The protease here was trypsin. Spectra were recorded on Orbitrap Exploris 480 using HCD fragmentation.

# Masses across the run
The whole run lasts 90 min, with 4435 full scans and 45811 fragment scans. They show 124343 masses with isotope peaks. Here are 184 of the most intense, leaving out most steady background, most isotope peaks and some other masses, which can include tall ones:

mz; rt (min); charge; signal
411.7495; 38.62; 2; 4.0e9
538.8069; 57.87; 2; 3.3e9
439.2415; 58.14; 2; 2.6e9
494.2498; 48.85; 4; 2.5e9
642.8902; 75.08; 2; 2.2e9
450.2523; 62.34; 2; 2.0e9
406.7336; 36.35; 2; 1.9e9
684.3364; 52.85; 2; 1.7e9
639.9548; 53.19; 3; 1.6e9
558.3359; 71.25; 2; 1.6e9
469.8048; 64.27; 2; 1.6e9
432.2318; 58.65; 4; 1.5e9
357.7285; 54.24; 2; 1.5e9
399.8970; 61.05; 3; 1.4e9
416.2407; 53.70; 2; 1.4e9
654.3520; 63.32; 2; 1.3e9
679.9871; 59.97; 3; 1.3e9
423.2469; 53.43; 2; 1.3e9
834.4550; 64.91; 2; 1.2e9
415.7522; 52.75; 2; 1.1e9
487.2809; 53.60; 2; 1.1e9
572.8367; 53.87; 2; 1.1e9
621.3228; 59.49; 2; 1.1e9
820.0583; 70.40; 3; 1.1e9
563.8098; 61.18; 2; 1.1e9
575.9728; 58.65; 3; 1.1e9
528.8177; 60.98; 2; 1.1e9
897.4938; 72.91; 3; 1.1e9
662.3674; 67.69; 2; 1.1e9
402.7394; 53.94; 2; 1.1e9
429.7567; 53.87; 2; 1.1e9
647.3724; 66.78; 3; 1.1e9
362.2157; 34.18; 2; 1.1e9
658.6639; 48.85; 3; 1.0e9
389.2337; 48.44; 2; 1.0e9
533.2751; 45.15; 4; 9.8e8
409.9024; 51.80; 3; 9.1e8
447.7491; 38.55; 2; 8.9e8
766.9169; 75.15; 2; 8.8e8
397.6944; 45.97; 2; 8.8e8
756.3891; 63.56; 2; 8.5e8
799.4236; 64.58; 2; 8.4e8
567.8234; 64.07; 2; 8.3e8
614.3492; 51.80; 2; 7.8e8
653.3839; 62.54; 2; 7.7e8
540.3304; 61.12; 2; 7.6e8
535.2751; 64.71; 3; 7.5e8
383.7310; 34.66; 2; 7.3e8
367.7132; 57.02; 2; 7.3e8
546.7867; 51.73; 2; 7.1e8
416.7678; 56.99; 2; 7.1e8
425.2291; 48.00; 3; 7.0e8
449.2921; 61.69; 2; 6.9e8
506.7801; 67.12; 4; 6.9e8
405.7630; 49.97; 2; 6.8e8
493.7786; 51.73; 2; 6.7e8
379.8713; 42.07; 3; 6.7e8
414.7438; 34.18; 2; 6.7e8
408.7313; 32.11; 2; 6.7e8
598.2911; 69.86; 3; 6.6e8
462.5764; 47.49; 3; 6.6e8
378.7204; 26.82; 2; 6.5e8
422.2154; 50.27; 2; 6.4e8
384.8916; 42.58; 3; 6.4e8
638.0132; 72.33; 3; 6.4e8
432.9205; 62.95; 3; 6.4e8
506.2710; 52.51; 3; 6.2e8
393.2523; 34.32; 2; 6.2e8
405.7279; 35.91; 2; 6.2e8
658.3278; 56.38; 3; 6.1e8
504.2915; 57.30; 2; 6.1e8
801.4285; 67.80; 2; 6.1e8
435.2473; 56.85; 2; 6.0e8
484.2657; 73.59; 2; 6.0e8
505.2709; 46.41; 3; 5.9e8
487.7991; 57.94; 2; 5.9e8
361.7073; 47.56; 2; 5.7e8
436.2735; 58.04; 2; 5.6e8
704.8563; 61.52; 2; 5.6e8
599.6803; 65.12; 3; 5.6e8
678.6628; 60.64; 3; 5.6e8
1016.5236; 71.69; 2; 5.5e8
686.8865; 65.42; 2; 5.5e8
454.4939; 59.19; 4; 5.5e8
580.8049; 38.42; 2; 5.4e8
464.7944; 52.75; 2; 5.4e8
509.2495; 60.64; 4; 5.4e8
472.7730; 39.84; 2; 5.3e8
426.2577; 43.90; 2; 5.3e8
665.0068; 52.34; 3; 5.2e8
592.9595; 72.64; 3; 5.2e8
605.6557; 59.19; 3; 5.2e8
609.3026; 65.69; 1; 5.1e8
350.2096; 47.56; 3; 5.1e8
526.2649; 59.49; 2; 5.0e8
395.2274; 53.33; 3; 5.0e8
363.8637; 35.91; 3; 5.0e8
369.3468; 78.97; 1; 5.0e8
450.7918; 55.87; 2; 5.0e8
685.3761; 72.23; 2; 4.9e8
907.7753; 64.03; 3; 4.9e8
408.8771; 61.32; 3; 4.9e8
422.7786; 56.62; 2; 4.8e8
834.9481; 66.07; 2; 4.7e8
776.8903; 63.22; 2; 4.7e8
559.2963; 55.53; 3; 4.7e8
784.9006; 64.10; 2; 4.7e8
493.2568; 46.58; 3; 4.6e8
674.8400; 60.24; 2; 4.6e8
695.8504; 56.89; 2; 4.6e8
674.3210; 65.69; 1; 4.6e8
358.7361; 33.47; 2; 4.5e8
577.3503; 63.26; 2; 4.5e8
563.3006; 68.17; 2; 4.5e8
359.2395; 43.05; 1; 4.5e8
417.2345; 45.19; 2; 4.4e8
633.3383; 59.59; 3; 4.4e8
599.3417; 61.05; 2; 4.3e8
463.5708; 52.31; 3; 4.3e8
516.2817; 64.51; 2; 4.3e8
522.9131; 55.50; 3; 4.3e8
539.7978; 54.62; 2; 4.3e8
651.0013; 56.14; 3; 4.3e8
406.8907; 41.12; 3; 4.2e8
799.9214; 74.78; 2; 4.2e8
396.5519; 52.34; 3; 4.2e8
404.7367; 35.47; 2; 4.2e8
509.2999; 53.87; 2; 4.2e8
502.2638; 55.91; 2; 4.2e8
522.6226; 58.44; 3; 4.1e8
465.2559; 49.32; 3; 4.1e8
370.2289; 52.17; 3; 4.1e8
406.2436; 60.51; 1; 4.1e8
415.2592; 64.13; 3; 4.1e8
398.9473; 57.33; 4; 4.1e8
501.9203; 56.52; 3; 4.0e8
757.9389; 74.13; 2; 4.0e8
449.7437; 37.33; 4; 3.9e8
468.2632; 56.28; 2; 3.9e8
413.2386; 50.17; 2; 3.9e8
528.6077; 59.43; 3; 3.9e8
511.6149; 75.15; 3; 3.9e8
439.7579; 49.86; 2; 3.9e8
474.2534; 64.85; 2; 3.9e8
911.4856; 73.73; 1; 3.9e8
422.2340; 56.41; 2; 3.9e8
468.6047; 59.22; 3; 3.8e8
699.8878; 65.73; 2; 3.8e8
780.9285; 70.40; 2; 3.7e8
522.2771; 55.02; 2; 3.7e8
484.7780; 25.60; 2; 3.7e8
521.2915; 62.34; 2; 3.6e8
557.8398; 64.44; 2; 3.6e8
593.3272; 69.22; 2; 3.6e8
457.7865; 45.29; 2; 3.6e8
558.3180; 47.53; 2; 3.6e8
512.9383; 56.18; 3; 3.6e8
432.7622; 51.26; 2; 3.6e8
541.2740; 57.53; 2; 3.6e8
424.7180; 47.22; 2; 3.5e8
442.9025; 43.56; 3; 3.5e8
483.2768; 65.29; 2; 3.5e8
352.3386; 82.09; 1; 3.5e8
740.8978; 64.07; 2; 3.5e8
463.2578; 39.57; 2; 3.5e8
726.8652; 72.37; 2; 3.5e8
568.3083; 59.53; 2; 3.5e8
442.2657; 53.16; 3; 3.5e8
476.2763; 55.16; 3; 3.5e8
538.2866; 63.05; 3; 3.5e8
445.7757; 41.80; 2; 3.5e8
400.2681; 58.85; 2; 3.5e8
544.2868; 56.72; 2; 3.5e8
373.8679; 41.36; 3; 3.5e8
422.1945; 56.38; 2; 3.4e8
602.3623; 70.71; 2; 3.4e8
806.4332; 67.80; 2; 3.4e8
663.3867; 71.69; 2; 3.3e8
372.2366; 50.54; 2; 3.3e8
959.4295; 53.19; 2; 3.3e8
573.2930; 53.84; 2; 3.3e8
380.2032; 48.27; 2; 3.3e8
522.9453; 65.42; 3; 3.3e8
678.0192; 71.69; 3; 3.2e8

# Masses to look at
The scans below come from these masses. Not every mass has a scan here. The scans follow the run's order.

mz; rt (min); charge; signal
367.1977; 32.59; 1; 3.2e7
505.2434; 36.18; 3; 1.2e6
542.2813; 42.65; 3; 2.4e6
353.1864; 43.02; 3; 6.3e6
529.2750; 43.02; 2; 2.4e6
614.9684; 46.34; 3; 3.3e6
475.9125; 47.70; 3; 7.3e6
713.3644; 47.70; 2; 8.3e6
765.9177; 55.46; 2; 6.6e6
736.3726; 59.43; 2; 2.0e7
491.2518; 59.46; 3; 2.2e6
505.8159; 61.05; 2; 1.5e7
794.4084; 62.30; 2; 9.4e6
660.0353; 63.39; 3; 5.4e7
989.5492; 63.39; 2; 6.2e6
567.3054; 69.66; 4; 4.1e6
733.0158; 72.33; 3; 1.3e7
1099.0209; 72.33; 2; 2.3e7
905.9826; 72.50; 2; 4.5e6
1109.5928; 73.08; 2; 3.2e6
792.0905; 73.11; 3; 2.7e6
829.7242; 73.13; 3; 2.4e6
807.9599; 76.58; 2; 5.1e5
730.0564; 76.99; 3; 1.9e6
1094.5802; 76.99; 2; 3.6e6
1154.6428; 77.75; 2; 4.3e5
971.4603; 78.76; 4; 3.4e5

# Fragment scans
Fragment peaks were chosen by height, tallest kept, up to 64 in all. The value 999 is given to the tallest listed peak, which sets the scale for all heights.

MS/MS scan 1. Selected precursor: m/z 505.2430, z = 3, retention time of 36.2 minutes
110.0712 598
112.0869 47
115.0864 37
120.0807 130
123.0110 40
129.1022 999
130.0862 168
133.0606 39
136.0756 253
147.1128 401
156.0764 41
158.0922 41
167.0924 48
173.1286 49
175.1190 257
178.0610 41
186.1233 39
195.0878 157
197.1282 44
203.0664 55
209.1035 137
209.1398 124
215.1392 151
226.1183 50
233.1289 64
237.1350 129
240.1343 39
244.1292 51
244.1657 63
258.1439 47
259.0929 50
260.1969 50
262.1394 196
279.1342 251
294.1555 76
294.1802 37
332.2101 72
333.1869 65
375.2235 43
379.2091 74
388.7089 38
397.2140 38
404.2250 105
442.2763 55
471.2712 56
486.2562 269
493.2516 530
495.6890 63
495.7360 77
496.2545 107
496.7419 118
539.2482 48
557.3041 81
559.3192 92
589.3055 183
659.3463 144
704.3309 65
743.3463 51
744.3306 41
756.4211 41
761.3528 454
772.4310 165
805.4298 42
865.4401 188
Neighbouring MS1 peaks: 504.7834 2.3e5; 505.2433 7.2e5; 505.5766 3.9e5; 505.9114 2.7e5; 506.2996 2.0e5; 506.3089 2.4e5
Candidate peptides:
  AHAVNPYGDGQAASR (confidence 99%)
Explained peaks: immonium H at 110.0712 | immonium R-NH3 at 112.0869 | immonium Y at 136.0756 | y1-NH3 at 158.0922 | y1 at 175.1190 | b2 at 209.1035 | y3 at 333.1869 | b4 at 379.2091 | y4 at 404.2250 | b5 at 493.2516 | y6 at 589.3055 | y7 at 704.3309 | y8-H2O at 743.3463 | y8-NH3 at 744.3306 | y8 at 761.3528

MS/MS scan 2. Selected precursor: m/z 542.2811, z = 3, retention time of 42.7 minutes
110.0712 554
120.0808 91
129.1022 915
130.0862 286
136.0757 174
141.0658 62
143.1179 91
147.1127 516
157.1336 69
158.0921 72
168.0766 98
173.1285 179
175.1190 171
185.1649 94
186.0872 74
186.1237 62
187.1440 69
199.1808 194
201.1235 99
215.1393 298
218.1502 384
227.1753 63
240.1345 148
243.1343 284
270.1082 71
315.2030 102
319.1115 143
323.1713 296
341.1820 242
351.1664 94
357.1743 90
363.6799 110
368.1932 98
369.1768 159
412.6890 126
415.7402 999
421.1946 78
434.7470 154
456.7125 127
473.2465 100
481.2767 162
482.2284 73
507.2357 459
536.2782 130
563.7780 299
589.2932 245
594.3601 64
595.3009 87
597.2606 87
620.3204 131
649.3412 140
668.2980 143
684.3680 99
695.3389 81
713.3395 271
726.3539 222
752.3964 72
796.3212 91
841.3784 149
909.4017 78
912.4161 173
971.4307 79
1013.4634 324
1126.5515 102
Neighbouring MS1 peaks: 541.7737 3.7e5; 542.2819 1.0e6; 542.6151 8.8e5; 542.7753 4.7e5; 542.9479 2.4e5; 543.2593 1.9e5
Candidate peptides:
  QGTVIITADHGNAEAK (confidence 99%)
Explained peaks: immonium H at 110.0712 | y1-H2O at 129.1022 | y1-NH3 at 130.0862 | y1 at 147.1127 | a2 at 158.0921 | b2-H2O at 168.0766 | b2 at 186.0872 | internal IT-CO at 187.1440 | internal II-CO at 199.1808 | y2-NH3 at 201.1235 | internal IT at 215.1393 | y2 at 218.1502 | internal II at 227.1753 | b3-NH3 at 270.1082 | y7^2 at 363.6799 | b4-H2O at 368.1932 | b4-NH3 at 369.1768 | y8^2 at 421.1946 | y9^2 at 456.7125 | b5-H2O at 481.2767 | y10^2 at 507.2357 | prec-H2O^3 at 536.2782 | y11^2 at 563.7780 | y6 at 589.2932 | b6-H2O at 594.3601 | b12-H2O^2 at 595.3009 | y12^2 at 620.3204 | b14-H2O^2 at 695.3389 | y7 at 726.3539 | y8 at 841.3784 | y9 at 912.4161 | y10 at 1013.4634 | y11 at 1126.5515

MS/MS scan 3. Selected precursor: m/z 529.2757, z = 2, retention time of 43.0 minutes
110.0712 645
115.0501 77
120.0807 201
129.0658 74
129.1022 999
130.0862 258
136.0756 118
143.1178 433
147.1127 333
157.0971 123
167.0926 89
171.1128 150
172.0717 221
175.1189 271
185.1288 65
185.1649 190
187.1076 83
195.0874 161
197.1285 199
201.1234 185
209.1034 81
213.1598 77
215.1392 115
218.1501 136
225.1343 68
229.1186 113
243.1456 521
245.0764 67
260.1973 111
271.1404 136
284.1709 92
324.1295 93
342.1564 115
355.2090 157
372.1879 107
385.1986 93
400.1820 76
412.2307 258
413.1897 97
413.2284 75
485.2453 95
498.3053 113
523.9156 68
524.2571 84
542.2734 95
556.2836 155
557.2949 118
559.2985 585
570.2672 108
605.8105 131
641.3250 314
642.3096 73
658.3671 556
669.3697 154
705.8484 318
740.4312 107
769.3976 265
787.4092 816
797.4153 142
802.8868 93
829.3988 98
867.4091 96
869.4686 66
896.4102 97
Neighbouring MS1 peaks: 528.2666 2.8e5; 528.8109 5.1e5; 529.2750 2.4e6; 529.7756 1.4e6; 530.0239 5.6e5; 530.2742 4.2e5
Candidate peptides:
  GGGVEVFGHAK (confidence 99%)
Explained peaks: immonium H at 110.0712 | b2 at 115.0501 | immonium F at 120.0807 | y1-H2O at 129.1022 | y1-NH3 at 130.0862 | y1 at 147.1127 | internal GV at 157.0971 | internal GH-CO at 167.0926 | b3 at 172.0717 | internal GH at 195.0874 | y2-NH3 at 201.1234 | internal HA at 209.1034 | y2 at 218.1501 | internal VE at 229.1186 | a4 at 243.1456 | b4 at 271.1404 | internal FGH at 342.1564 | y3 at 355.2090 | a5 at 372.1879 | b5 at 400.1820 | y4 at 412.2307 | internal FGHA at 413.1897 | y5-NH3 at 542.2734 | y5 at 559.2985 | y6 at 658.3671 | y7-H2O at 769.3976 | y7 at 787.4092

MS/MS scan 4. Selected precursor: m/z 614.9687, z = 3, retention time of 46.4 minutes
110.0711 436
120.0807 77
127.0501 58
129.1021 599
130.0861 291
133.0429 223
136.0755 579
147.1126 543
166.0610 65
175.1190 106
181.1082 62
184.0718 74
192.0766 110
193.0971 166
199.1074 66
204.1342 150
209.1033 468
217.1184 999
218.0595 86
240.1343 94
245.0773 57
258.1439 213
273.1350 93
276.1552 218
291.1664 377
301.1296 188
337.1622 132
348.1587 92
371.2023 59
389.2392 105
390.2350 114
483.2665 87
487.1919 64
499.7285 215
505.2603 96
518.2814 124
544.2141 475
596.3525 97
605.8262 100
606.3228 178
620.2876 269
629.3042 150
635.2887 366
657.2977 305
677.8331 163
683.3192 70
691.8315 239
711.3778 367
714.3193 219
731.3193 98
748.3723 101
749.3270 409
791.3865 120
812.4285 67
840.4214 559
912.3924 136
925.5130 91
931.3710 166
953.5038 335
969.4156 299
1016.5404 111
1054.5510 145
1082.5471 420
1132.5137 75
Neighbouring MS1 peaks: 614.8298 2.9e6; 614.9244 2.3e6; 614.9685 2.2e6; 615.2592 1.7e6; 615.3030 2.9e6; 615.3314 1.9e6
Candidate peptides:
  AHQTGAVNSHEHLIMPT (confidence 99%)
Explained peaks: immonium H at 110.0711 | a2 at 181.1082 | y2-H2O at 199.1074 | b2 at 209.1033 | y2 at 217.1184 | b3 at 337.1622 | y3 at 348.1587 | b12^2 at 635.2887 | b13-NH3^2 at 683.3192 | b13^2 at 691.8315 | b14^2 at 748.3723 | y7 at 840.4214 | b11 at 1132.5137

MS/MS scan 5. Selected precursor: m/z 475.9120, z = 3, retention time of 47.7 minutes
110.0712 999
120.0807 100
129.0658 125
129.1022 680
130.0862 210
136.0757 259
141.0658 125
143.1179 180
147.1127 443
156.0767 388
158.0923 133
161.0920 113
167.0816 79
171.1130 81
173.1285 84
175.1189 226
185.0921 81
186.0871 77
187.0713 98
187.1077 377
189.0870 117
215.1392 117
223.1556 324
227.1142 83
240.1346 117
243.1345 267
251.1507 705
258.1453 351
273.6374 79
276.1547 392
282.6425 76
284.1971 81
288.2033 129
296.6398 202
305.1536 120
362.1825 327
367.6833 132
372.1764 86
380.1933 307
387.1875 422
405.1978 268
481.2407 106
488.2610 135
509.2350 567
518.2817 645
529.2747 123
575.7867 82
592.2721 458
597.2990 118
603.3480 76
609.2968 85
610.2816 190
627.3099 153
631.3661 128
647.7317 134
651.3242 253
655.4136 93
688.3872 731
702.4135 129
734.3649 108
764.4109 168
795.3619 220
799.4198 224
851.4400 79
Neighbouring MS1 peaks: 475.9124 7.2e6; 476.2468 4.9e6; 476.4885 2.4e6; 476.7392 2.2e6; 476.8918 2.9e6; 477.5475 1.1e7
Candidate peptides:
  HLEETQGLLEEK (confidence 99%)
Explained peaks: immonium H at 110.0712 | y1-H2O at 129.1022 | y1-NH3 at 130.0862 | internal GL-CO at 143.1179 | y1 at 147.1127 | internal QG-CO at 158.0923 | internal GL at 171.1130 | internal QG at 186.0871 | internal LE-CO at 215.1392 | a2 at 223.1556 | internal LE at 243.1345 | b2 at 251.1507 | y2-H2O at 258.1453 | y2 at 276.1547 | internal GLL at 284.1971 | b5-H2O^2 at 296.6398 | b3-H2O at 362.1825 | internal LEE at 372.1764 | b3 at 380.1933 | y3-H2O at 387.1875 | y3 at 405.1978 | a4 at 481.2407 | b4 at 509.2350 | y4 at 518.2817 | b10^2 at 575.7867 | b5-H2O at 592.2721 | b5 at 610.2816 | y5 at 631.3661 | y6 at 688.3872 | b7 at 795.3619 | y7-NH3 at 799.4198

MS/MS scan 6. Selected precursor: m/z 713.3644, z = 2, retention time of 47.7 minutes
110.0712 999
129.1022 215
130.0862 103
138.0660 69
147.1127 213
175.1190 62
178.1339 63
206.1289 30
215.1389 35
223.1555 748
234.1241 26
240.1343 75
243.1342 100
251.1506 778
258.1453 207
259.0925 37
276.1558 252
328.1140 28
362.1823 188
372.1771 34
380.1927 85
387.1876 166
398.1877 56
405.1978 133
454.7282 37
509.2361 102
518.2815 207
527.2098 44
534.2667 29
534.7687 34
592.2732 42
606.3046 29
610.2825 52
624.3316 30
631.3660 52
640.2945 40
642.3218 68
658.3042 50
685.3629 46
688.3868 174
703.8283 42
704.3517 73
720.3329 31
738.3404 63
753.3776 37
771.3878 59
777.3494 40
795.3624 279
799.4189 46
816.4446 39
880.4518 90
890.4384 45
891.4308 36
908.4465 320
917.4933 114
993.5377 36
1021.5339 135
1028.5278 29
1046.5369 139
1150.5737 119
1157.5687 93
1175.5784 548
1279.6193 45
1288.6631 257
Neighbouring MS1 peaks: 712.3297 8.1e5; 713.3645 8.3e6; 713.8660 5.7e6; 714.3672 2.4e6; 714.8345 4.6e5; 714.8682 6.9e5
Same neutral mass as scan 5, in a different charge state and at about the same time. The peaks in common include scan 5's b5, b7, y1, y2, y3, y4, y5 and y6.
Candidate peptides:
  HLEETQGLLEEK (confidence 99%)
Explained peaks: immonium H at 110.0712 | y1-H2O at 129.1022 | y1-NH3 at 130.0862 | y1 at 147.1127 | internal LE-CO at 215.1389 | a2 at 223.1555 | internal LE at 243.1342 | b2 at 251.1506 | y2-H2O at 258.1453 | internal EE at 259.0925 | y2 at 276.1558 | b3-H2O at 362.1823 | internal LEE at 372.1771 | b3 at 380.1927 | y3-H2O at 387.1876 | b7^2 at 398.1877 | y3 at 405.1978 | b8^2 at 454.7282 | b4 at 509.2361 | y4 at 518.2815 | b5-H2O at 592.2732 | b5 at 610.2825 | y5 at 631.3660 | y6 at 688.3868 | b6-H2O at 720.3329 | b6 at 738.3404 | b7-H2O at 777.3494 | b7 at 795.3624 | y7-NH3 at 799.4189 | y7 at 816.4446 | a8 at 880.4518 | b8-H2O at 890.4384 | b8 at 908.4465 | y8 at 917.4933 | a9 at 993.5377 | b9 at 1021.5339 | y9-H2O at 1028.5278 | y9 at 1046.5369 | b10 at 1150.5737 | y10-H2O at 1157.5687 | y10 at 1175.5784 | b11 at 1279.6193 | y11 at 1288.6631

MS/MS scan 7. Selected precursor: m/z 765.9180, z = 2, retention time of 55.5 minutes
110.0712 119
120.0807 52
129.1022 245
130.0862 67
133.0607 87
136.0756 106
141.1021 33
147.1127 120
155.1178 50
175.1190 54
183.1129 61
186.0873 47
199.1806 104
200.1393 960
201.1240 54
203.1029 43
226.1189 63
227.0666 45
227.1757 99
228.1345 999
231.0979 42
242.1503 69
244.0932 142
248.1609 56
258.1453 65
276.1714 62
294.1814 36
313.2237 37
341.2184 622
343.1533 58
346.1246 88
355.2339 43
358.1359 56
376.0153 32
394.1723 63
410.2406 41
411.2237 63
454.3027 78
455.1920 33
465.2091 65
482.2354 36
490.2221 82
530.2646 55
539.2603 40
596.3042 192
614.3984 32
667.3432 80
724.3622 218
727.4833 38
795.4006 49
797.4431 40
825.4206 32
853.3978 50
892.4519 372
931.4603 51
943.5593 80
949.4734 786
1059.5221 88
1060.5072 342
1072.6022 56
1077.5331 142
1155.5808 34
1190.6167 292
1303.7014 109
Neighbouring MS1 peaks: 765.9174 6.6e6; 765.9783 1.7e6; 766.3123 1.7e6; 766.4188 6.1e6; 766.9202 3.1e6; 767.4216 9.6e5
Candidate peptides:
  NIILQGPAGAGQYTK (confidence 99%)
Explained peaks: y1-H2O at 129.1022 | y1-NH3 at 130.0862 | immonium Y at 136.0756 | y1 at 147.1127 | internal QG at 186.0873 | internal II-CO at 199.1806 | a2 at 200.1393 | internal GPA at 226.1189 | internal II at 227.1757 | b2 at 228.1345 | internal LQ at 242.1503 | y2 at 248.1609 | a3 at 313.2237 | b3 at 341.2184 | internal ILQ at 355.2339 | y3 at 411.2237 | b4 at 454.3027 | internal PAGAGQ at 482.2354 | y11-H2O^2 at 530.2646 | y5 at 596.3042 | y6 at 667.3432 | y7 at 724.3622 | y8 at 795.4006 | y9 at 892.4519 | y10-H2O at 931.4603 | y10 at 949.4734 | y11-H2O at 1059.5221 | y11-NH3 at 1060.5072 | y11 at 1077.5331 | y12 at 1190.6167 | y13 at 1303.7014

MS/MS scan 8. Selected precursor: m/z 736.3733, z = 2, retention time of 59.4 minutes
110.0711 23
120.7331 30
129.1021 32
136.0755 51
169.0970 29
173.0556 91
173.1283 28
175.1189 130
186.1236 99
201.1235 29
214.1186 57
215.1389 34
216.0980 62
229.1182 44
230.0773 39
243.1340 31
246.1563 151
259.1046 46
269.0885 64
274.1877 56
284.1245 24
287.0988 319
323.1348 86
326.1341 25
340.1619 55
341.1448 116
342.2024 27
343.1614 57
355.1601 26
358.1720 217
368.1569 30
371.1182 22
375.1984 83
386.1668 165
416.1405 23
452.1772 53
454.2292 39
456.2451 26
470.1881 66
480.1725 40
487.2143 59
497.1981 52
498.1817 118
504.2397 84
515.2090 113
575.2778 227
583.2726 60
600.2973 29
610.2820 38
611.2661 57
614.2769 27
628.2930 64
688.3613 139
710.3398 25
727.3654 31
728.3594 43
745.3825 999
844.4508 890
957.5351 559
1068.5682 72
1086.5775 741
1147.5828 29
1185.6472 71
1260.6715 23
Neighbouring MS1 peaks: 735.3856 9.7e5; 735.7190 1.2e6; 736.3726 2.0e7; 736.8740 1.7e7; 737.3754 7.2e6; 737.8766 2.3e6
Candidate peptides:
  GDNVEIVGLAEEAR (confidence 99%)
Explained peaks: b2 at 173.0556 | y1 at 175.1189 | internal NV-CO at 186.1236 | internal VE-CO at 201.1235 | internal NV at 214.1186 | internal EI-CO at 215.1389 | internal VE at 229.1182 | internal DN at 230.0773 | internal EI at 243.1340 | y2 at 246.1563 | a3 at 259.1046 | b3-H2O at 269.0885 | b3 at 287.0988 | internal VEI at 342.2024 | internal NVE at 343.1614 | y3-NH3 at 358.1720 | b4-H2O at 368.1569 | y3 at 375.1984 | b4 at 386.1668 | internal NVEI at 456.2451 | y4-NH3 at 487.2143 | b5-H2O at 497.1981 | b5-NH3 at 498.1817 | y4 at 504.2397 | b5 at 515.2090 | y5 at 575.2778 | a6 at 600.2973 | b6-H2O at 610.2820 | b6-NH3 at 611.2661 | b6 at 628.2930 | y6 at 688.3613 | b7-NH3 at 710.3398 | b7 at 727.3654 | y7-NH3 at 728.3594 | y7 at 745.3825 | y8 at 844.4508 | y9 at 957.5351 | y10-H2O at 1068.5682 | y10 at 1086.5775 | y11 at 1185.6472

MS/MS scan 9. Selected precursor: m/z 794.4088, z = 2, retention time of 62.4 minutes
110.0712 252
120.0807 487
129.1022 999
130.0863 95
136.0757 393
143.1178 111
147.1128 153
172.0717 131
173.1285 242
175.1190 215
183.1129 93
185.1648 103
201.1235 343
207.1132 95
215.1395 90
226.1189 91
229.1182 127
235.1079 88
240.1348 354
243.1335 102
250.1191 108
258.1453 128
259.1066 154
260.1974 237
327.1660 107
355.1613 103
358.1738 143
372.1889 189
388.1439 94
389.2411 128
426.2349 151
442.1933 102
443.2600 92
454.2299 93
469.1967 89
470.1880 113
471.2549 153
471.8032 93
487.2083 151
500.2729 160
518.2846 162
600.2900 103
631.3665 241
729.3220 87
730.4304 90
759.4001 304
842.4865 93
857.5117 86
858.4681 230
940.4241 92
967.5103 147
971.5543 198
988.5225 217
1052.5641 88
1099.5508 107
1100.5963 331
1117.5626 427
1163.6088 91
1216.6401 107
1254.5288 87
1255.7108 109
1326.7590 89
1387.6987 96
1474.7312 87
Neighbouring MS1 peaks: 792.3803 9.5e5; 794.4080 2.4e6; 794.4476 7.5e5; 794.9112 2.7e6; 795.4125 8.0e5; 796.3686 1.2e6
Candidate peptides:
  LSGNVEEEVLEEKI (confidence 99%)
Explained peaks: a2 at 173.1285 | b2-H2O at 183.1129 | b2 at 201.1235 | b3-H2O at 240.1348 | b3 at 258.1453 | internal SGN at 259.1066 | y2 at 260.1974 | b4-NH3 at 355.1613 | internal SGNV at 358.1738 | b4 at 372.1889 | y3 at 389.2411 | a5 at 443.2600 | b5-NH3 at 454.2299 | b5 at 471.2549 | internal VEEE at 487.2083 | y4-H2O at 500.2729 | y4 at 518.2846 | y5 at 631.3665 | y6 at 730.4304 | b9-NH3 at 940.4241 | y8 at 988.5225 | y9-H2O at 1099.5508 | y9 at 1117.5626 | y10 at 1216.6401 | y12 at 1387.6987 | y13 at 1474.7312

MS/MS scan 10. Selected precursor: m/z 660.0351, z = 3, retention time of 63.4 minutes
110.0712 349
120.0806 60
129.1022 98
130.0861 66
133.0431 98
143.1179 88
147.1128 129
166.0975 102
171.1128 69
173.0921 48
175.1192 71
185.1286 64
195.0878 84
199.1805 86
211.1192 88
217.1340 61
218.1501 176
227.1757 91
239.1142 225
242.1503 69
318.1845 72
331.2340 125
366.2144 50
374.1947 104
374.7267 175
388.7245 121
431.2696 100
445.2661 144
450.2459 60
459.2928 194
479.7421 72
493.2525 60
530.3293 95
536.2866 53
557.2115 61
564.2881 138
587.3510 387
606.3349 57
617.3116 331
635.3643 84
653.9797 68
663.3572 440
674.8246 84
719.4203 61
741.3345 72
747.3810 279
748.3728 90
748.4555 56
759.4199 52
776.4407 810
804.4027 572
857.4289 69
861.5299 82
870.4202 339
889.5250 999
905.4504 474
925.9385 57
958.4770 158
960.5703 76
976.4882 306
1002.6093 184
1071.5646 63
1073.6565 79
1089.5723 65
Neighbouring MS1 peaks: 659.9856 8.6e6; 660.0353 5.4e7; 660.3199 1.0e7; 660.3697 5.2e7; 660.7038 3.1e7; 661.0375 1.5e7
Candidate peptides:
  GLAAHNVLLLATGC(cam)GAGALAK (confidence 99%)
Explained peaks: immonium H at 110.0712 | y1-H2O at 129.1022 | y1-NH3 at 130.0861 | immonium C(cam) at 133.0431 | a2 at 143.1179 | y1 at 147.1128 | b2 at 171.1128 | internal AT at 173.0921 | internal LA at 185.1286 | internal LL-CO at 199.1805 | y2 at 218.1501 | internal LL at 227.1757 | b3 at 242.1503 | y3 at 331.2340 | y8^2 at 374.1947 | b8^2 at 388.7245 | b9^2 at 445.2661 | b5 at 450.2459 | y5 at 459.2928 | y11-H2O^2 at 479.7421 | y6 at 530.3293 | y12-H2O^2 at 536.2866 | b6 at 564.2881 | y7 at 587.3510 | a7 at 635.3643 | b7 at 663.3572 | y8 at 747.3810 | b8-NH3 at 759.4199 | b8 at 776.4407 | y9 at 804.4027 | a9 at 861.5299 | b9 at 889.5250 | y10 at 905.4504 | y11-H2O at 958.4770 | y11 at 976.4882 | b10 at 1002.6093 | y12-H2O at 1071.5646 | b11 at 1073.6565 | y12 at 1089.5723

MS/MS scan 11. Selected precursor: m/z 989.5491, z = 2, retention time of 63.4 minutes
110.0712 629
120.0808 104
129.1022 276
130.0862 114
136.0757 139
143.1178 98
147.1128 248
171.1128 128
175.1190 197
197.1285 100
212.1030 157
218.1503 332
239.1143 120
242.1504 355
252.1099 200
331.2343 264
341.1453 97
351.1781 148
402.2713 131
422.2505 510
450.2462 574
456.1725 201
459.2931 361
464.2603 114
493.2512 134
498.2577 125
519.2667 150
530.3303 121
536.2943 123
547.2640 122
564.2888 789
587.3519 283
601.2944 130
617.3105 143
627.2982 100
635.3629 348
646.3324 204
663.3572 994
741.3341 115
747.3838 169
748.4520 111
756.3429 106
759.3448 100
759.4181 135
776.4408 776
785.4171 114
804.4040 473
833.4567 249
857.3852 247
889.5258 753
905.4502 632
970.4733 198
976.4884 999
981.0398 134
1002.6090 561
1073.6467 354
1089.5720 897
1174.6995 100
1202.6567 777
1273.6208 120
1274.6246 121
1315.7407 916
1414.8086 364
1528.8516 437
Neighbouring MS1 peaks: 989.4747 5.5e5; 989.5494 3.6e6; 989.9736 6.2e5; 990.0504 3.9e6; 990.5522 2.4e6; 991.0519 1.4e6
The same neutral mass as scan 10, at another charge and at about the same time. Shared peaks include that scan's y5, y6, y7, y8, y9, y10, y11 and y12.
Candidate peptides:
  GLAAHNVLLLATGC(cam)GAGALAK (confidence 99%)
Explained peaks: immonium H at 110.0712 | y1-H2O at 129.1022 | y1-NH3 at 130.0862 | a2 at 143.1178 | y1 at 147.1128 | b2 at 171.1128 | y2 at 218.1503 | b3 at 242.1504 | internal HN at 252.1099 | y3 at 331.2343 | internal HNV at 351.1781 | y4 at 402.2713 | a5 at 422.2505 | b5 at 450.2462 | y5 at 459.2931 | internal HNVL at 464.2603 | y6 at 530.3303 | a6 at 536.2943 | b6-NH3 at 547.2640 | b6 at 564.2888 | y7 at 587.3519 | a7 at 635.3629 | b7-NH3 at 646.3324 | b7 at 663.3572 | y8 at 747.3838 | a8 at 748.4520 | b8-NH3 at 759.4181 | b8 at 776.4408 | y9 at 804.4040 | y17^2 at 833.4567 | b9 at 889.5258 | y10 at 905.4502 | y11 at 976.4884 | prec-NH3^2 at 981.0398 | b10 at 1002.6090 | b11 at 1073.6467 | y12 at 1089.5720 | b12 at 1174.6995 | y13 at 1202.6567 | y14 at 1315.7407 | y15 at 1414.8086 | y16 at 1528.8516

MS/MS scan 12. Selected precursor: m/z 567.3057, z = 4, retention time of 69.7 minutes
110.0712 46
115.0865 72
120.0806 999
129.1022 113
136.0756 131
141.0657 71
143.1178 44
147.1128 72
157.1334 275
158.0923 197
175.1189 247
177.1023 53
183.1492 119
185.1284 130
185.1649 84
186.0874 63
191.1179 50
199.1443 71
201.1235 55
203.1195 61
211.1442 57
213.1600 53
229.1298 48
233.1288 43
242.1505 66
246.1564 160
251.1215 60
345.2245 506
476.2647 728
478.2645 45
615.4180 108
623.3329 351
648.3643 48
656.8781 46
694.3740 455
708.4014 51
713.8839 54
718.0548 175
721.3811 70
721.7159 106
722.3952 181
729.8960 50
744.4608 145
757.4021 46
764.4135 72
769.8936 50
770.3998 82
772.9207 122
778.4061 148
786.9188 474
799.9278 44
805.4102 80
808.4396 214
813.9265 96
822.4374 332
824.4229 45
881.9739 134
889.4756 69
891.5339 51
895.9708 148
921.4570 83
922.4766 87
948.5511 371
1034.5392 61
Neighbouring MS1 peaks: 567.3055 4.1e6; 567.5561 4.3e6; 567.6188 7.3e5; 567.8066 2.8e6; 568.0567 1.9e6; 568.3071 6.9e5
Candidate peptides:
  NAFRPKTVRELMEAFMVAR (confidence 99%)
Explained peaks: immonium F at 120.0806 | a2 at 158.0923 | y1 at 175.1189 | b2 at 186.0874 | internal TV at 201.1235 | y2-NH3 at 229.1298 | y2 at 246.1564 | y3 at 345.2245 | y4 at 476.2647 | y5 at 623.3329 | b11-NH3^2 at 648.3643 | b11^2 at 656.8781 | y6 at 694.3740 | b12-NH3^2 at 713.8839 | y18^3 at 718.0548 | b12^2 at 722.3952 | b13-NH3^2 at 778.4061 | b13^2 at 786.9188 | b14-NH3^2 at 813.9265 | b14^2 at 822.4374 | y15^2 at 889.4756 | b15^2 at 895.9708

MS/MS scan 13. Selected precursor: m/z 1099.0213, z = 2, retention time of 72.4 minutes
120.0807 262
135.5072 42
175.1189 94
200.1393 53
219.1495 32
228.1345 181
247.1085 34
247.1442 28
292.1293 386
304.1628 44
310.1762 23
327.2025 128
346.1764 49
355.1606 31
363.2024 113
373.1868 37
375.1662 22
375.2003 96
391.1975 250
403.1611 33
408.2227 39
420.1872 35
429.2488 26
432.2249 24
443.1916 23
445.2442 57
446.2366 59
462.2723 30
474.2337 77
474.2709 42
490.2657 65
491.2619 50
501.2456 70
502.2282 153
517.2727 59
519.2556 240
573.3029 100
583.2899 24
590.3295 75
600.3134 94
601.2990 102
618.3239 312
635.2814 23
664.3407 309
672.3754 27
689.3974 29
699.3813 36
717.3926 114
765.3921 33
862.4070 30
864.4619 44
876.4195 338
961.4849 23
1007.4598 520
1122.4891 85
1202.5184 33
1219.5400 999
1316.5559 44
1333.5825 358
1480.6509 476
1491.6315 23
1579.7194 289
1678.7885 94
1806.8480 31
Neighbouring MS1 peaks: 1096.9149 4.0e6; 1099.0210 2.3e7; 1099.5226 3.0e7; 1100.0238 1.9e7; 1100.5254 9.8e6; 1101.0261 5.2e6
Candidate peptides:
  SGFVQVVFNPDMPDFAAAER (confidence 99%)
Explained peaks: immonium F at 120.0807 | y1 at 175.1189 | internal VQ-CO at 200.1393 | internal FV-CO at 219.1495 | internal VQ at 228.1345 | internal FV at 247.1442 | b3 at 292.1293 | y2 at 304.1628 | internal VQV at 327.2025 | a4 at 363.2024 | b4-H2O at 373.1868 | y3 at 375.2003 | b4 at 391.1975 | internal GFVQ at 432.2249 | y4 at 446.2366 | internal FVQV at 474.2709 | a5 at 491.2619 | b5-H2O at 501.2456 | b5-NH3 at 502.2282 | y5 at 517.2727 | b5 at 519.2556 | a6 at 590.3295 | b6-H2O at 600.3134 | b6-NH3 at 601.2990 | b6 at 618.3239 | y6 at 664.3407 | a7 at 689.3974 | b7-H2O at 699.3813 | b7 at 717.3926 | b8 at 864.4619 | y8 at 876.4195 | b9-NH3 at 961.4849 | y9 at 1007.4598 | y10 at 1122.4891 | y11-NH3 at 1202.5184 | y11 at 1219.5400 | y12-NH3 at 1316.5559 | y12 at 1333.5825 | y13 at 1480.6509 | y14 at 1579.7194 | y15 at 1678.7885 | y16 at 1806.8480

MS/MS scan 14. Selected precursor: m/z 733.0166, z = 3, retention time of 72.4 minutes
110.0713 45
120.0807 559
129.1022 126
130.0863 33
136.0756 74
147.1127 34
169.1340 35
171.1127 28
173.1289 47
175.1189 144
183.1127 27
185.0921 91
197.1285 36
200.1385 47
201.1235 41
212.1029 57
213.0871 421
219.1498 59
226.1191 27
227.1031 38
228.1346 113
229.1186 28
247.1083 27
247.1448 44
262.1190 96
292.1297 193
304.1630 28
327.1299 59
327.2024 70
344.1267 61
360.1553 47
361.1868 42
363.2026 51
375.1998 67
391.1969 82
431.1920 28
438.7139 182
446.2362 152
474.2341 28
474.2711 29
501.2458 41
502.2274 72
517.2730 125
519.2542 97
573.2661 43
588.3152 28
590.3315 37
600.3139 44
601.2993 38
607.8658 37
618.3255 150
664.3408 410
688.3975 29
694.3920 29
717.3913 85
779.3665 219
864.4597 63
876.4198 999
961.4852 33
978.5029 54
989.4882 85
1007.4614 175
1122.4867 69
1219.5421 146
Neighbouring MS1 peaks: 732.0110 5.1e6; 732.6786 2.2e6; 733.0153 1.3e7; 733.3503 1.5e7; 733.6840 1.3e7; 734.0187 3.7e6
Same neutral mass as scan 13, in a different charge state and at about the same time. Recurring here: that scan's y3, y4, y5, y6, y8, y9, y10 and y11.
Candidate peptides:
  SGFVQVVFNPDMPDFAAAER (confidence 99%)
Explained peaks: immonium F at 120.0807 | y1 at 175.1189 | internal PD-CO at 185.0921 | internal VQ-CO at 200.1385 | internal NP at 212.1029 | internal PD at 213.0871 | internal FV-CO at 219.1498 | internal VQ at 228.1346 | internal FV at 247.1448 | internal FN at 262.1190 | b3 at 292.1297 | y2 at 304.1630 | internal NPD at 327.1299 | internal VQV at 327.2024 | internal PDM at 344.1267 | internal PDF at 360.1553 | internal VFN at 361.1868 | a4 at 363.2026 | y3 at 375.1998 | b4 at 391.1969 | internal PDFA at 431.1920 | y8^2 at 438.7139 | y4 at 446.2362 | internal FVQV at 474.2711 | b5-H2O at 501.2458 | b5-NH3 at 502.2274 | y5 at 517.2730 | b5 at 519.2542 | internal PDFAAA at 573.2661 | a6 at 590.3315 | b6-H2O at 600.3139 | b6-NH3 at 601.2993 | b6 at 618.3255 | y6 at 664.3408 | b7 at 717.3913 | y7 at 779.3665 | b8 at 864.4597 | y8 at 876.4198 | b9-NH3 at 961.4852 | b9 at 978.5029 | y9 at 1007.4614 | y10 at 1122.4867 | y11 at 1219.5421

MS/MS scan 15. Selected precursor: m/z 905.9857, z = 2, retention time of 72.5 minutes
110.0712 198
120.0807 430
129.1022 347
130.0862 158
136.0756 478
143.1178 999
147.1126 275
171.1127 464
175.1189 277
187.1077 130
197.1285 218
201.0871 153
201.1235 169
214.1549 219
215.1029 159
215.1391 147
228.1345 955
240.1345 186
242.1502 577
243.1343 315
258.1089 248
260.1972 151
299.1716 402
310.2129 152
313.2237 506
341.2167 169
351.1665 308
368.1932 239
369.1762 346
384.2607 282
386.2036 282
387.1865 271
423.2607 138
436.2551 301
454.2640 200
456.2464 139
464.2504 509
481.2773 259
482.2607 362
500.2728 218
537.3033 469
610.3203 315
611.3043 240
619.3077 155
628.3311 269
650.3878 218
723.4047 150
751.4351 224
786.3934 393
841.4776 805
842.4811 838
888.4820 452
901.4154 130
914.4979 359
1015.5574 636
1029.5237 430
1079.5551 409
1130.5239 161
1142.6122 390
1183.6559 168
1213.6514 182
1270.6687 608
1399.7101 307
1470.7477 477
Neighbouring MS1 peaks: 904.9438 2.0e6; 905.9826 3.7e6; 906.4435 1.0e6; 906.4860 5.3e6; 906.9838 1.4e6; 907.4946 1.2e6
Candidate peptides:
  GLGIAEGALDYTINYIK (confidence 99%)
Explained peaks: y1-H2O at 129.1022 | y1-NH3 at 130.0862 | immonium Y at 136.0756 | a2 at 143.1178 | y1 at 147.1126 | b2 at 171.1127 | b3 at 228.1345 | internal GIA at 242.1502 | internal AEG at 258.1089 | y2 at 260.1972 | a4 at 313.2237 | b4 at 341.2167 | y3 at 423.2607 | y4 at 537.3033 | y5 at 650.3878 | y6 at 751.4351 | y7 at 914.4979 | y8 at 1029.5237 | y9 at 1142.6122 | y10 at 1213.6514 | y11 at 1270.6687 | y12 at 1399.7101 | y13 at 1470.7477

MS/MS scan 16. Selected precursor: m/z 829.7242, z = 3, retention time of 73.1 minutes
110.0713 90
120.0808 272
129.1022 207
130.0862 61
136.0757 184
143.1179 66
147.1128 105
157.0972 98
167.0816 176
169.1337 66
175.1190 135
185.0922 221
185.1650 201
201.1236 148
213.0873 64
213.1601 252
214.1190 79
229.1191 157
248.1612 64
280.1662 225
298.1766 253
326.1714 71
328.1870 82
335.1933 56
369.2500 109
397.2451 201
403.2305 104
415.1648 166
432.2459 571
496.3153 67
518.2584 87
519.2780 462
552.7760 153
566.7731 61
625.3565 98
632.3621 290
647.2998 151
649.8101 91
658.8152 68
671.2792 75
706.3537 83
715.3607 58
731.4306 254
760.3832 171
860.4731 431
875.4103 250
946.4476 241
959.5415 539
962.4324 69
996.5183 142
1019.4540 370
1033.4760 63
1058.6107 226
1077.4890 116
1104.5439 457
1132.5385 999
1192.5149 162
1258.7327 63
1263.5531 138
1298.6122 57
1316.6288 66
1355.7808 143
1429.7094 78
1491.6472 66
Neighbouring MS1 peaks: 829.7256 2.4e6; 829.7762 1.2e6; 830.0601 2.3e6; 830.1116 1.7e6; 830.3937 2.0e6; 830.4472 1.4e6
Candidate peptides:
  VILPDLGAGC(cam)PMADMADIEDVER (confidence 99%)
Explained peaks: y1 at 175.1190 | a2 at 185.1650 | b2 at 213.1601 | y3 at 403.2305 | y4 at 518.2584 | y5 at 647.2998 | y6 at 760.3832 | y7 at 875.4103 | y8 at 946.4476 | b10 at 996.5183 | y9 at 1077.4890 | y10 at 1192.5149 | y11 at 1263.5531 | y13 at 1491.6472
Looks chimeric with: VNADNRYEGIPSLVVEVLSPSTK (3+, m/z 829.78): y1 at 147.1128 | b2 at 214.1190 | y2 at 248.1612 | y3 at 335.1933 | y4 at 432.2459 | y5 at 519.2780 | y6 at 632.3621 | y7 at 731.4306 | y8 at 860.4731 | y9 at 959.5415 | b8 at 962.4324 | b9 at 1019.4540 | y10 at 1058.6107 | b10 at 1132.5385 | y12 at 1258.7327 | b12 at 1316.6288 | y13 at 1355.7808 | b13 at 1429.7094

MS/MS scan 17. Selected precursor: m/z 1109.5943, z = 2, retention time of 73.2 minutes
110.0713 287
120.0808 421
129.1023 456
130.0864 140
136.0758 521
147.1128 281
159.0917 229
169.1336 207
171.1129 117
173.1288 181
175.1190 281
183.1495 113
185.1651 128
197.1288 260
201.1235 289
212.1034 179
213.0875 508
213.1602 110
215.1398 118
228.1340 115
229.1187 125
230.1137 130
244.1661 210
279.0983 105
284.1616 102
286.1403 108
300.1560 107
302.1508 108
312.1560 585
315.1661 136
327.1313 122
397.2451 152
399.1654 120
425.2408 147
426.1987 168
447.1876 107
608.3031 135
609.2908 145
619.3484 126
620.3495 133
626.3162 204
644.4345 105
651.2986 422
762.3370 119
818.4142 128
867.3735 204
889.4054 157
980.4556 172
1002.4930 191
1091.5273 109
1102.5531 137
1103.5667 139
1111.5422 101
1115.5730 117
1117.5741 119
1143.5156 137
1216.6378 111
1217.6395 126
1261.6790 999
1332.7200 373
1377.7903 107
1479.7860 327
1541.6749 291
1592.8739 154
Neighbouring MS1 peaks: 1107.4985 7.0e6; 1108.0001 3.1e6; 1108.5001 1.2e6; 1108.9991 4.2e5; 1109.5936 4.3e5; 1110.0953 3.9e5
Candidate peptides:
  SLNPDVIFAPGNYGESALLIK (confidence 90%)
Explained peaks: immonium F at 120.0808 | y1-H2O at 129.1023 | y1-NH3 at 130.0864 | immonium Y at 136.0758 | y1 at 147.1128 | a2 at 173.1288 | b2 at 201.1235 | internal PDV at 312.1560 | b3 at 315.1661 | internal NPD at 327.1313 | internal PDVI at 425.2408 | internal NPDV at 426.1987 | b6-H2O at 608.3031 | b6-NH3 at 609.2908 | b6 at 626.3162 | y6 at 644.4345 | y12 at 1261.6790 | y13 at 1332.7200 | y14 at 1479.7860 | y15 at 1592.8739

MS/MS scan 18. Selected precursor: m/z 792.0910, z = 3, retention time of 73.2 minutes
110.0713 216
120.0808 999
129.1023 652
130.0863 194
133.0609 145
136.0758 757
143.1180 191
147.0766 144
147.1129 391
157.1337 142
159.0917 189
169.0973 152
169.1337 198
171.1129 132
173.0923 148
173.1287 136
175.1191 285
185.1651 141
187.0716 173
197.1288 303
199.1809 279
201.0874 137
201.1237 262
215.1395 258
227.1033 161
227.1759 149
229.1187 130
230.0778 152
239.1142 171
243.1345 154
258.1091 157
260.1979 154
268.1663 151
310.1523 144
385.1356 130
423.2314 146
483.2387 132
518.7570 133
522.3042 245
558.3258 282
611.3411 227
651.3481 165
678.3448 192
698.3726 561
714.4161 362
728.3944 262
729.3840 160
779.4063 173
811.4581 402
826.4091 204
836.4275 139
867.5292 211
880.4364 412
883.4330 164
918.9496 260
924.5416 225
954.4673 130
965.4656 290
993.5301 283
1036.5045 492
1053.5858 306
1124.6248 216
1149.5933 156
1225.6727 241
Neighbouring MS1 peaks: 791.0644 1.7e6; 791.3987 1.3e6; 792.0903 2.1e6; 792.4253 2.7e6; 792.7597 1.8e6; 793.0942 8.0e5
Candidate peptides:
  THALVEQGEALTAELLSSTYLK (confidence 99%)
Explained peaks: immonium H at 110.0713 | y1-H2O at 129.1023 | y1-NH3 at 130.0863 | immonium Y at 136.0758 | y1 at 147.1129 | internal TA at 173.0923 | internal LS-CO at 173.1287 | internal GE at 187.0716 | internal LT-H2O at 197.1288 | internal LL-CO at 199.1809 | internal EA at 201.0874 | internal LS at 201.1237 | internal LT at 215.1395 | internal LL at 227.1759 | internal VE at 229.1187 | b2 at 239.1142 | internal EL at 243.1345 | internal EQ at 258.1091 | y2 at 260.1979 | b3 at 310.1523 | b4 at 423.2314 | b9^2 at 483.2387 | b10^2 at 518.7570 | b5 at 522.3042 | y5 at 611.3411 | b6 at 651.3481 | y6 at 698.3726 | b7 at 779.4063 | y7 at 811.4581 | b8 at 836.4275 | y8 at 924.5416 | b9 at 965.4656 | b10 at 1036.5045 | y9 at 1053.5858 | y10 at 1124.6248 | b11 at 1149.5933 | y11 at 1225.6727

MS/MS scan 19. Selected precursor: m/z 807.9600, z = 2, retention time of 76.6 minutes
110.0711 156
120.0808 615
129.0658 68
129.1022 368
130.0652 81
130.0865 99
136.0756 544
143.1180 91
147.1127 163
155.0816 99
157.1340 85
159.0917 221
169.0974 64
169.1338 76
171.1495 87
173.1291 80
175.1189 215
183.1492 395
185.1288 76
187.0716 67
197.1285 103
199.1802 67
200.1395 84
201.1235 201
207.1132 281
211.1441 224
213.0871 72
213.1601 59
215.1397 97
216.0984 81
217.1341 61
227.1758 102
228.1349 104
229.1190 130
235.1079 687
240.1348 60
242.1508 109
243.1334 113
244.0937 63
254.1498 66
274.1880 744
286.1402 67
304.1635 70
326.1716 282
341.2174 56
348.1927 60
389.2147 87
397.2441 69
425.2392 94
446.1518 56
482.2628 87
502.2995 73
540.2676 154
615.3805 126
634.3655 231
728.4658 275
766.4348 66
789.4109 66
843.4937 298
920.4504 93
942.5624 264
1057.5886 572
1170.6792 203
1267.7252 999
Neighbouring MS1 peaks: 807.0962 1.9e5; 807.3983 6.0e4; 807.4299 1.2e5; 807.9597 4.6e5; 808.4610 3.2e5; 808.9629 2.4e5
Candidate peptides:
  YAIPLDVDLLIDVR (confidence 99%)
Explained peaks: immonium Y at 136.0756 | internal AI-CO at 157.1340 | y1 at 175.1189 | internal IP-CO at 183.1492 | internal AI at 185.1288 | internal LL-CO at 199.1802 | internal LD-CO at 201.1235 | a2 at 207.1132 | internal IP at 211.1441 | internal LL at 227.1758 | internal LD at 229.1190 | b2 at 235.1079 | y2 at 274.1880 | internal PLD at 326.1716 | b3 at 348.1927 | y3 at 389.2147 | internal PLDV at 425.2392 | y4 at 502.2995 | internal PLDVD at 540.2676 | y5 at 615.3805 | y11^2 at 634.3655 | y6 at 728.4658 | y7 at 843.4937 | y8 at 942.5624 | y9 at 1057.5886 | y10 at 1170.6792 | y11 at 1267.7252

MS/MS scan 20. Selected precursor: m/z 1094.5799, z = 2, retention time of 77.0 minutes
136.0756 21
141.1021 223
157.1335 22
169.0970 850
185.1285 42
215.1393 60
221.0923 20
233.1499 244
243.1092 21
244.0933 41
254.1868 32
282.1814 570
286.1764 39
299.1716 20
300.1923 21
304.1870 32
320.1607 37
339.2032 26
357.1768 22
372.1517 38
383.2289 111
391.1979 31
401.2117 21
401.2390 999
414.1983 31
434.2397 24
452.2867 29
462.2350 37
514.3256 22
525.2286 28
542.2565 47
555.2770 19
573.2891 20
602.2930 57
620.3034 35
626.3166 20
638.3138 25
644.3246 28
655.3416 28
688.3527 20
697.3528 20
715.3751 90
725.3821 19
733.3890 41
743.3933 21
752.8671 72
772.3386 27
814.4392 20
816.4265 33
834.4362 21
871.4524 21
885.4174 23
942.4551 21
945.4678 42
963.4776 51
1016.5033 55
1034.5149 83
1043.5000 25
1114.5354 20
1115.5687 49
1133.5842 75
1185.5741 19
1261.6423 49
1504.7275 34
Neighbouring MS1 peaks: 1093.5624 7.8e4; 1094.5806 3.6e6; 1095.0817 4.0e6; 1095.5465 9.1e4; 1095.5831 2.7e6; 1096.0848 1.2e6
Candidate peptides:
  YGVAAGTITEAVQNELGIPALT (confidence 99%)
Explained peaks: immonium Y at 136.0756 | internal PA-CO at 141.1021 | internal AL-CO at 157.1335 | internal PA at 169.0970 | internal AL at 185.1285 | y2-H2O at 215.1393 | b2 at 221.0923 | y2 at 233.1499 | internal QN at 243.1092 | internal NE at 244.0933 | internal IPA at 282.1814 | y3-H2O at 286.1764 | internal AVQ at 299.1716 | y3 at 304.1870 | b3 at 320.1607 | internal GIPA at 339.2032 | internal NEL at 357.1768 | internal QNE at 372.1517 | y4-H2O at 383.2289 | b4 at 391.1979 | y4 at 401.2390 | internal NELG at 414.1983 | a5 at 434.2397 | b5 at 462.2350 | y5 at 514.3256 | b7-H2O at 602.2930 | b7 at 620.3034 | b8-H2O at 715.3751 | b8 at 733.3890 | b9-H2O at 816.4265 | b9 at 834.4362 | b10-H2O at 945.4678 | b10 at 963.4776 | b11-H2O at 1016.5033 | b11 at 1034.5149 | b12-H2O at 1115.5687 | b12 at 1133.5842 | b13 at 1261.6423 | b15 at 1504.7275

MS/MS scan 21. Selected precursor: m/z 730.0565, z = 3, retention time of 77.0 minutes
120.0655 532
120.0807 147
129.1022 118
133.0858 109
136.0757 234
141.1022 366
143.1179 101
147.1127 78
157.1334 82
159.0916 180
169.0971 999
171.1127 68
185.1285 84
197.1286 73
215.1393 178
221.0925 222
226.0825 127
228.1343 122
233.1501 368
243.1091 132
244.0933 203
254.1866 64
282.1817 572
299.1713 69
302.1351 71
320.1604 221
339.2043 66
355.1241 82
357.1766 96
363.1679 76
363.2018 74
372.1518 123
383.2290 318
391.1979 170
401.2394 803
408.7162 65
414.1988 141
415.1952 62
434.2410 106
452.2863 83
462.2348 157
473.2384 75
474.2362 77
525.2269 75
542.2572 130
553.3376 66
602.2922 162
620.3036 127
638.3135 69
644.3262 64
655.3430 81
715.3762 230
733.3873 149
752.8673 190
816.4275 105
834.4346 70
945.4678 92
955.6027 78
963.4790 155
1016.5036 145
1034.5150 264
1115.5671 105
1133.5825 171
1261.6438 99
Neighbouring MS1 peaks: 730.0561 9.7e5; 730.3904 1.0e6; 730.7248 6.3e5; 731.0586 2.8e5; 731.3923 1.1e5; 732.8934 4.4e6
Same neutral mass as scan 20, at another charge and at about the same time. Shared peaks include that scan's b8, b9, b10, b11, b12, b13, y2 and y4.
Candidate peptides:
  YGVAAGTITEAVQNELGIPALT (confidence 99%)
Explained peaks: y1 at 120.0655 | immonium Y at 136.0757 | internal PA-CO at 141.1022 | internal VA-CO at 143.1179 | internal AL-CO at 157.1334 | internal PA at 169.0971 | internal VA at 171.1127 | internal AL at 185.1285 | y2-H2O at 215.1393 | b2 at 221.0925 | internal NE-H2O at 226.0825 | internal VQ at 228.1343 | y2 at 233.1501 | internal QN at 243.1091 | internal NE at 244.0933 | internal IPA at 282.1817 | internal AVQ at 299.1713 | internal TEA at 302.1351 | b3 at 320.1604 | internal GIPA at 339.2043 | internal NEL at 357.1766 | a4 at 363.2018 | internal QNE at 372.1518 | y4-H2O at 383.2290 | b4 at 391.1979 | y4 at 401.2394 | internal NELG at 414.1988 | a5 at 434.2410 | b5 at 462.2348 | y6-H2O at 553.3376 | b7-H2O at 602.2922 | b7 at 620.3036 | b8-H2O at 715.3762 | b8 at 733.3873 | b9-H2O at 816.4275 | b9 at 834.4346 | b10-H2O at 945.4678 | b10 at 963.4790 | b11-H2O at 1016.5036 | b11 at 1034.5150 | b12-H2O at 1115.5671 | b12 at 1133.5825 | b13 at 1261.6438

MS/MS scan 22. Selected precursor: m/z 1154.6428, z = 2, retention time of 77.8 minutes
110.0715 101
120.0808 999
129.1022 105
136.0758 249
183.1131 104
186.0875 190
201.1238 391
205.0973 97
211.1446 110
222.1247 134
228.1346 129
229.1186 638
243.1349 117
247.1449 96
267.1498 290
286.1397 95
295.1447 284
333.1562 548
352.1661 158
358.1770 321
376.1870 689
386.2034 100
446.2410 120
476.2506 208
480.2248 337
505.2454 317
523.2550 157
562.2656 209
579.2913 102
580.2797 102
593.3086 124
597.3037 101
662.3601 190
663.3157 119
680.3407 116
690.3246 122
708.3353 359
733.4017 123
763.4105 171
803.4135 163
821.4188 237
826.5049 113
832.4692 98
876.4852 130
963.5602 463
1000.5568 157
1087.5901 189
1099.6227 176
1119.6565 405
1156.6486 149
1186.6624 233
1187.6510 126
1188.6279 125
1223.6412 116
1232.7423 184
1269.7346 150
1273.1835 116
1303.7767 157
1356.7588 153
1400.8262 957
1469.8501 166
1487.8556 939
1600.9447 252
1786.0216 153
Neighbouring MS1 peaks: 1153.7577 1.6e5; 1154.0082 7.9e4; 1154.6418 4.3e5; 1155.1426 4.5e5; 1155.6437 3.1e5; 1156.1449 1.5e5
Candidate peptides:
  EVFFGQISPALGVHTGPGLVGLL (confidence 99%)
Explained peaks: immonium H at 110.0715 | immonium F at 120.0808 | internal GQ at 186.0875 | a2 at 201.1238 | internal FG at 205.0973 | b2 at 229.1186 | internal VF at 247.1449 | internal FF-CO at 267.1498 | internal FF at 295.1447 | internal FGQ at 333.1562 | internal FFG at 352.1661 | b3-H2O at 358.1770 | b3 at 376.1870 | internal GQIS at 386.2034 | internal FGQI at 446.2410 | internal FFGQ at 480.2248 | b4-H2O at 505.2454 | b4 at 523.2550 | b5-H2O at 562.2656 | b5 at 580.2797 | a6 at 680.3407 | b6-H2O at 690.3246 | b6 at 708.3353 | b7-H2O at 803.4135 | b7 at 821.4188 | y9 at 826.5049 | y10 at 963.5602 | y12 at 1119.6565 | y13 at 1232.7423 | y14 at 1303.7767 | y15 at 1400.8262 | y16-H2O at 1469.8501 | y16 at 1487.8556 | y17 at 1600.9447 | y19 at 1786.0216

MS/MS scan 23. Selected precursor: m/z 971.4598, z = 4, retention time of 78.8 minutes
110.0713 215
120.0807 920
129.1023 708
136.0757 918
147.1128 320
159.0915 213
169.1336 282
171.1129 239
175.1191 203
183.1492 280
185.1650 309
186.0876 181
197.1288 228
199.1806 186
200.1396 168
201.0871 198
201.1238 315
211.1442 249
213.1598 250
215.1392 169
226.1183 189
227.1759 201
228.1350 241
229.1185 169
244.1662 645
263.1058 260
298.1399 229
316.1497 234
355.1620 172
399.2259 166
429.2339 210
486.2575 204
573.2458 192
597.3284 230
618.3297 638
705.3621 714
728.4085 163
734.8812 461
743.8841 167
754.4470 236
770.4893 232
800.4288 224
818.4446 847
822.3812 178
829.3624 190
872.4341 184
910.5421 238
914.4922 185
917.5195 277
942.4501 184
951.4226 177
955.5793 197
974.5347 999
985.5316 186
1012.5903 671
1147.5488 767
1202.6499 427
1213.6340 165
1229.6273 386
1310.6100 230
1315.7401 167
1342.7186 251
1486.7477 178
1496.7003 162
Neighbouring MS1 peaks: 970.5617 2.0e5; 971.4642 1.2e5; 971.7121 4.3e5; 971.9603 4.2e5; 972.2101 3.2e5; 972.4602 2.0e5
Candidate peptides:
  AEASDVANAILDGTDAIMLSGETAAGQYPVEAVEMMNK (confidence 60%)
Explained peaks: y1-H2O at 129.1023 | immonium Y at 136.0757 | y1 at 147.1128 | b2 at 201.0871 | b6 at 573.2458 | y7 at 822.3812 | b9 at 829.3624 | b10 at 942.4501 | y8 at 951.4226 | y10 at 1147.5488 | y11 at 1310.6100 | b16-H2O at 1496.7003

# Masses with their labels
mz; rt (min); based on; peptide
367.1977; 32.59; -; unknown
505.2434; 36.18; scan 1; AHAVNPYGDGQAASR
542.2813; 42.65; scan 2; QGTVIITADHGNAEAK
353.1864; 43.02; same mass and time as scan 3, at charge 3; GGGVEVFGHAK
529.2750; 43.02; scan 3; GGGVEVFGHAK
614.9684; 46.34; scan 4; AHQTGAVNSHEHLIMPT
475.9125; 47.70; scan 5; HLEETQGLLEEK
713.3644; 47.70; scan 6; HLEETQGLLEEK
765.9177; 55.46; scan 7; NIILQGPAGAGQYTK
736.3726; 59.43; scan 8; GDNVEIVGLAEEAR
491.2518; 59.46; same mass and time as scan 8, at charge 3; GDNVEIVGLAEEAR
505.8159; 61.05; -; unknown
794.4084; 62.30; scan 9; LSGNVEEEVLEEKI
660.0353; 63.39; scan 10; GLAAHNVLLLATGC(cam)GAGALAK
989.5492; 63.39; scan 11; GLAAHNVLLLATGC(cam)GAGALAK
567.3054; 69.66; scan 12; NAFRPKTVRELMEAFMVAR
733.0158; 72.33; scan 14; SGFVQVVFNPDMPDFAAAER
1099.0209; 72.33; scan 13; SGFVQVVFNPDMPDFAAAER
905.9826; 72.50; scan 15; GLGIAEGALDYTINYIK
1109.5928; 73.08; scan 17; SLNPDVIFAPGNYGESALLIK
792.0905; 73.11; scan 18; THALVEQGEALTAELLSSTYLK
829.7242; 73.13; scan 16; VILPDLGAGC(cam)PMADMADIEDVER
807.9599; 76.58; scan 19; YAIPLDVDLLIDVR
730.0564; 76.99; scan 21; YGVAAGTITEAVQNELGIPALT
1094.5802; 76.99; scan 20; YGVAAGTITEAVQNELGIPALT
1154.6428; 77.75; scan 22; EVFFGQISPALGVHTGPGLVGLL
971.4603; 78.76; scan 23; AEASDVANAILDGTDAIMLSGETAAGQYPVEAVEMMNK (uncertain)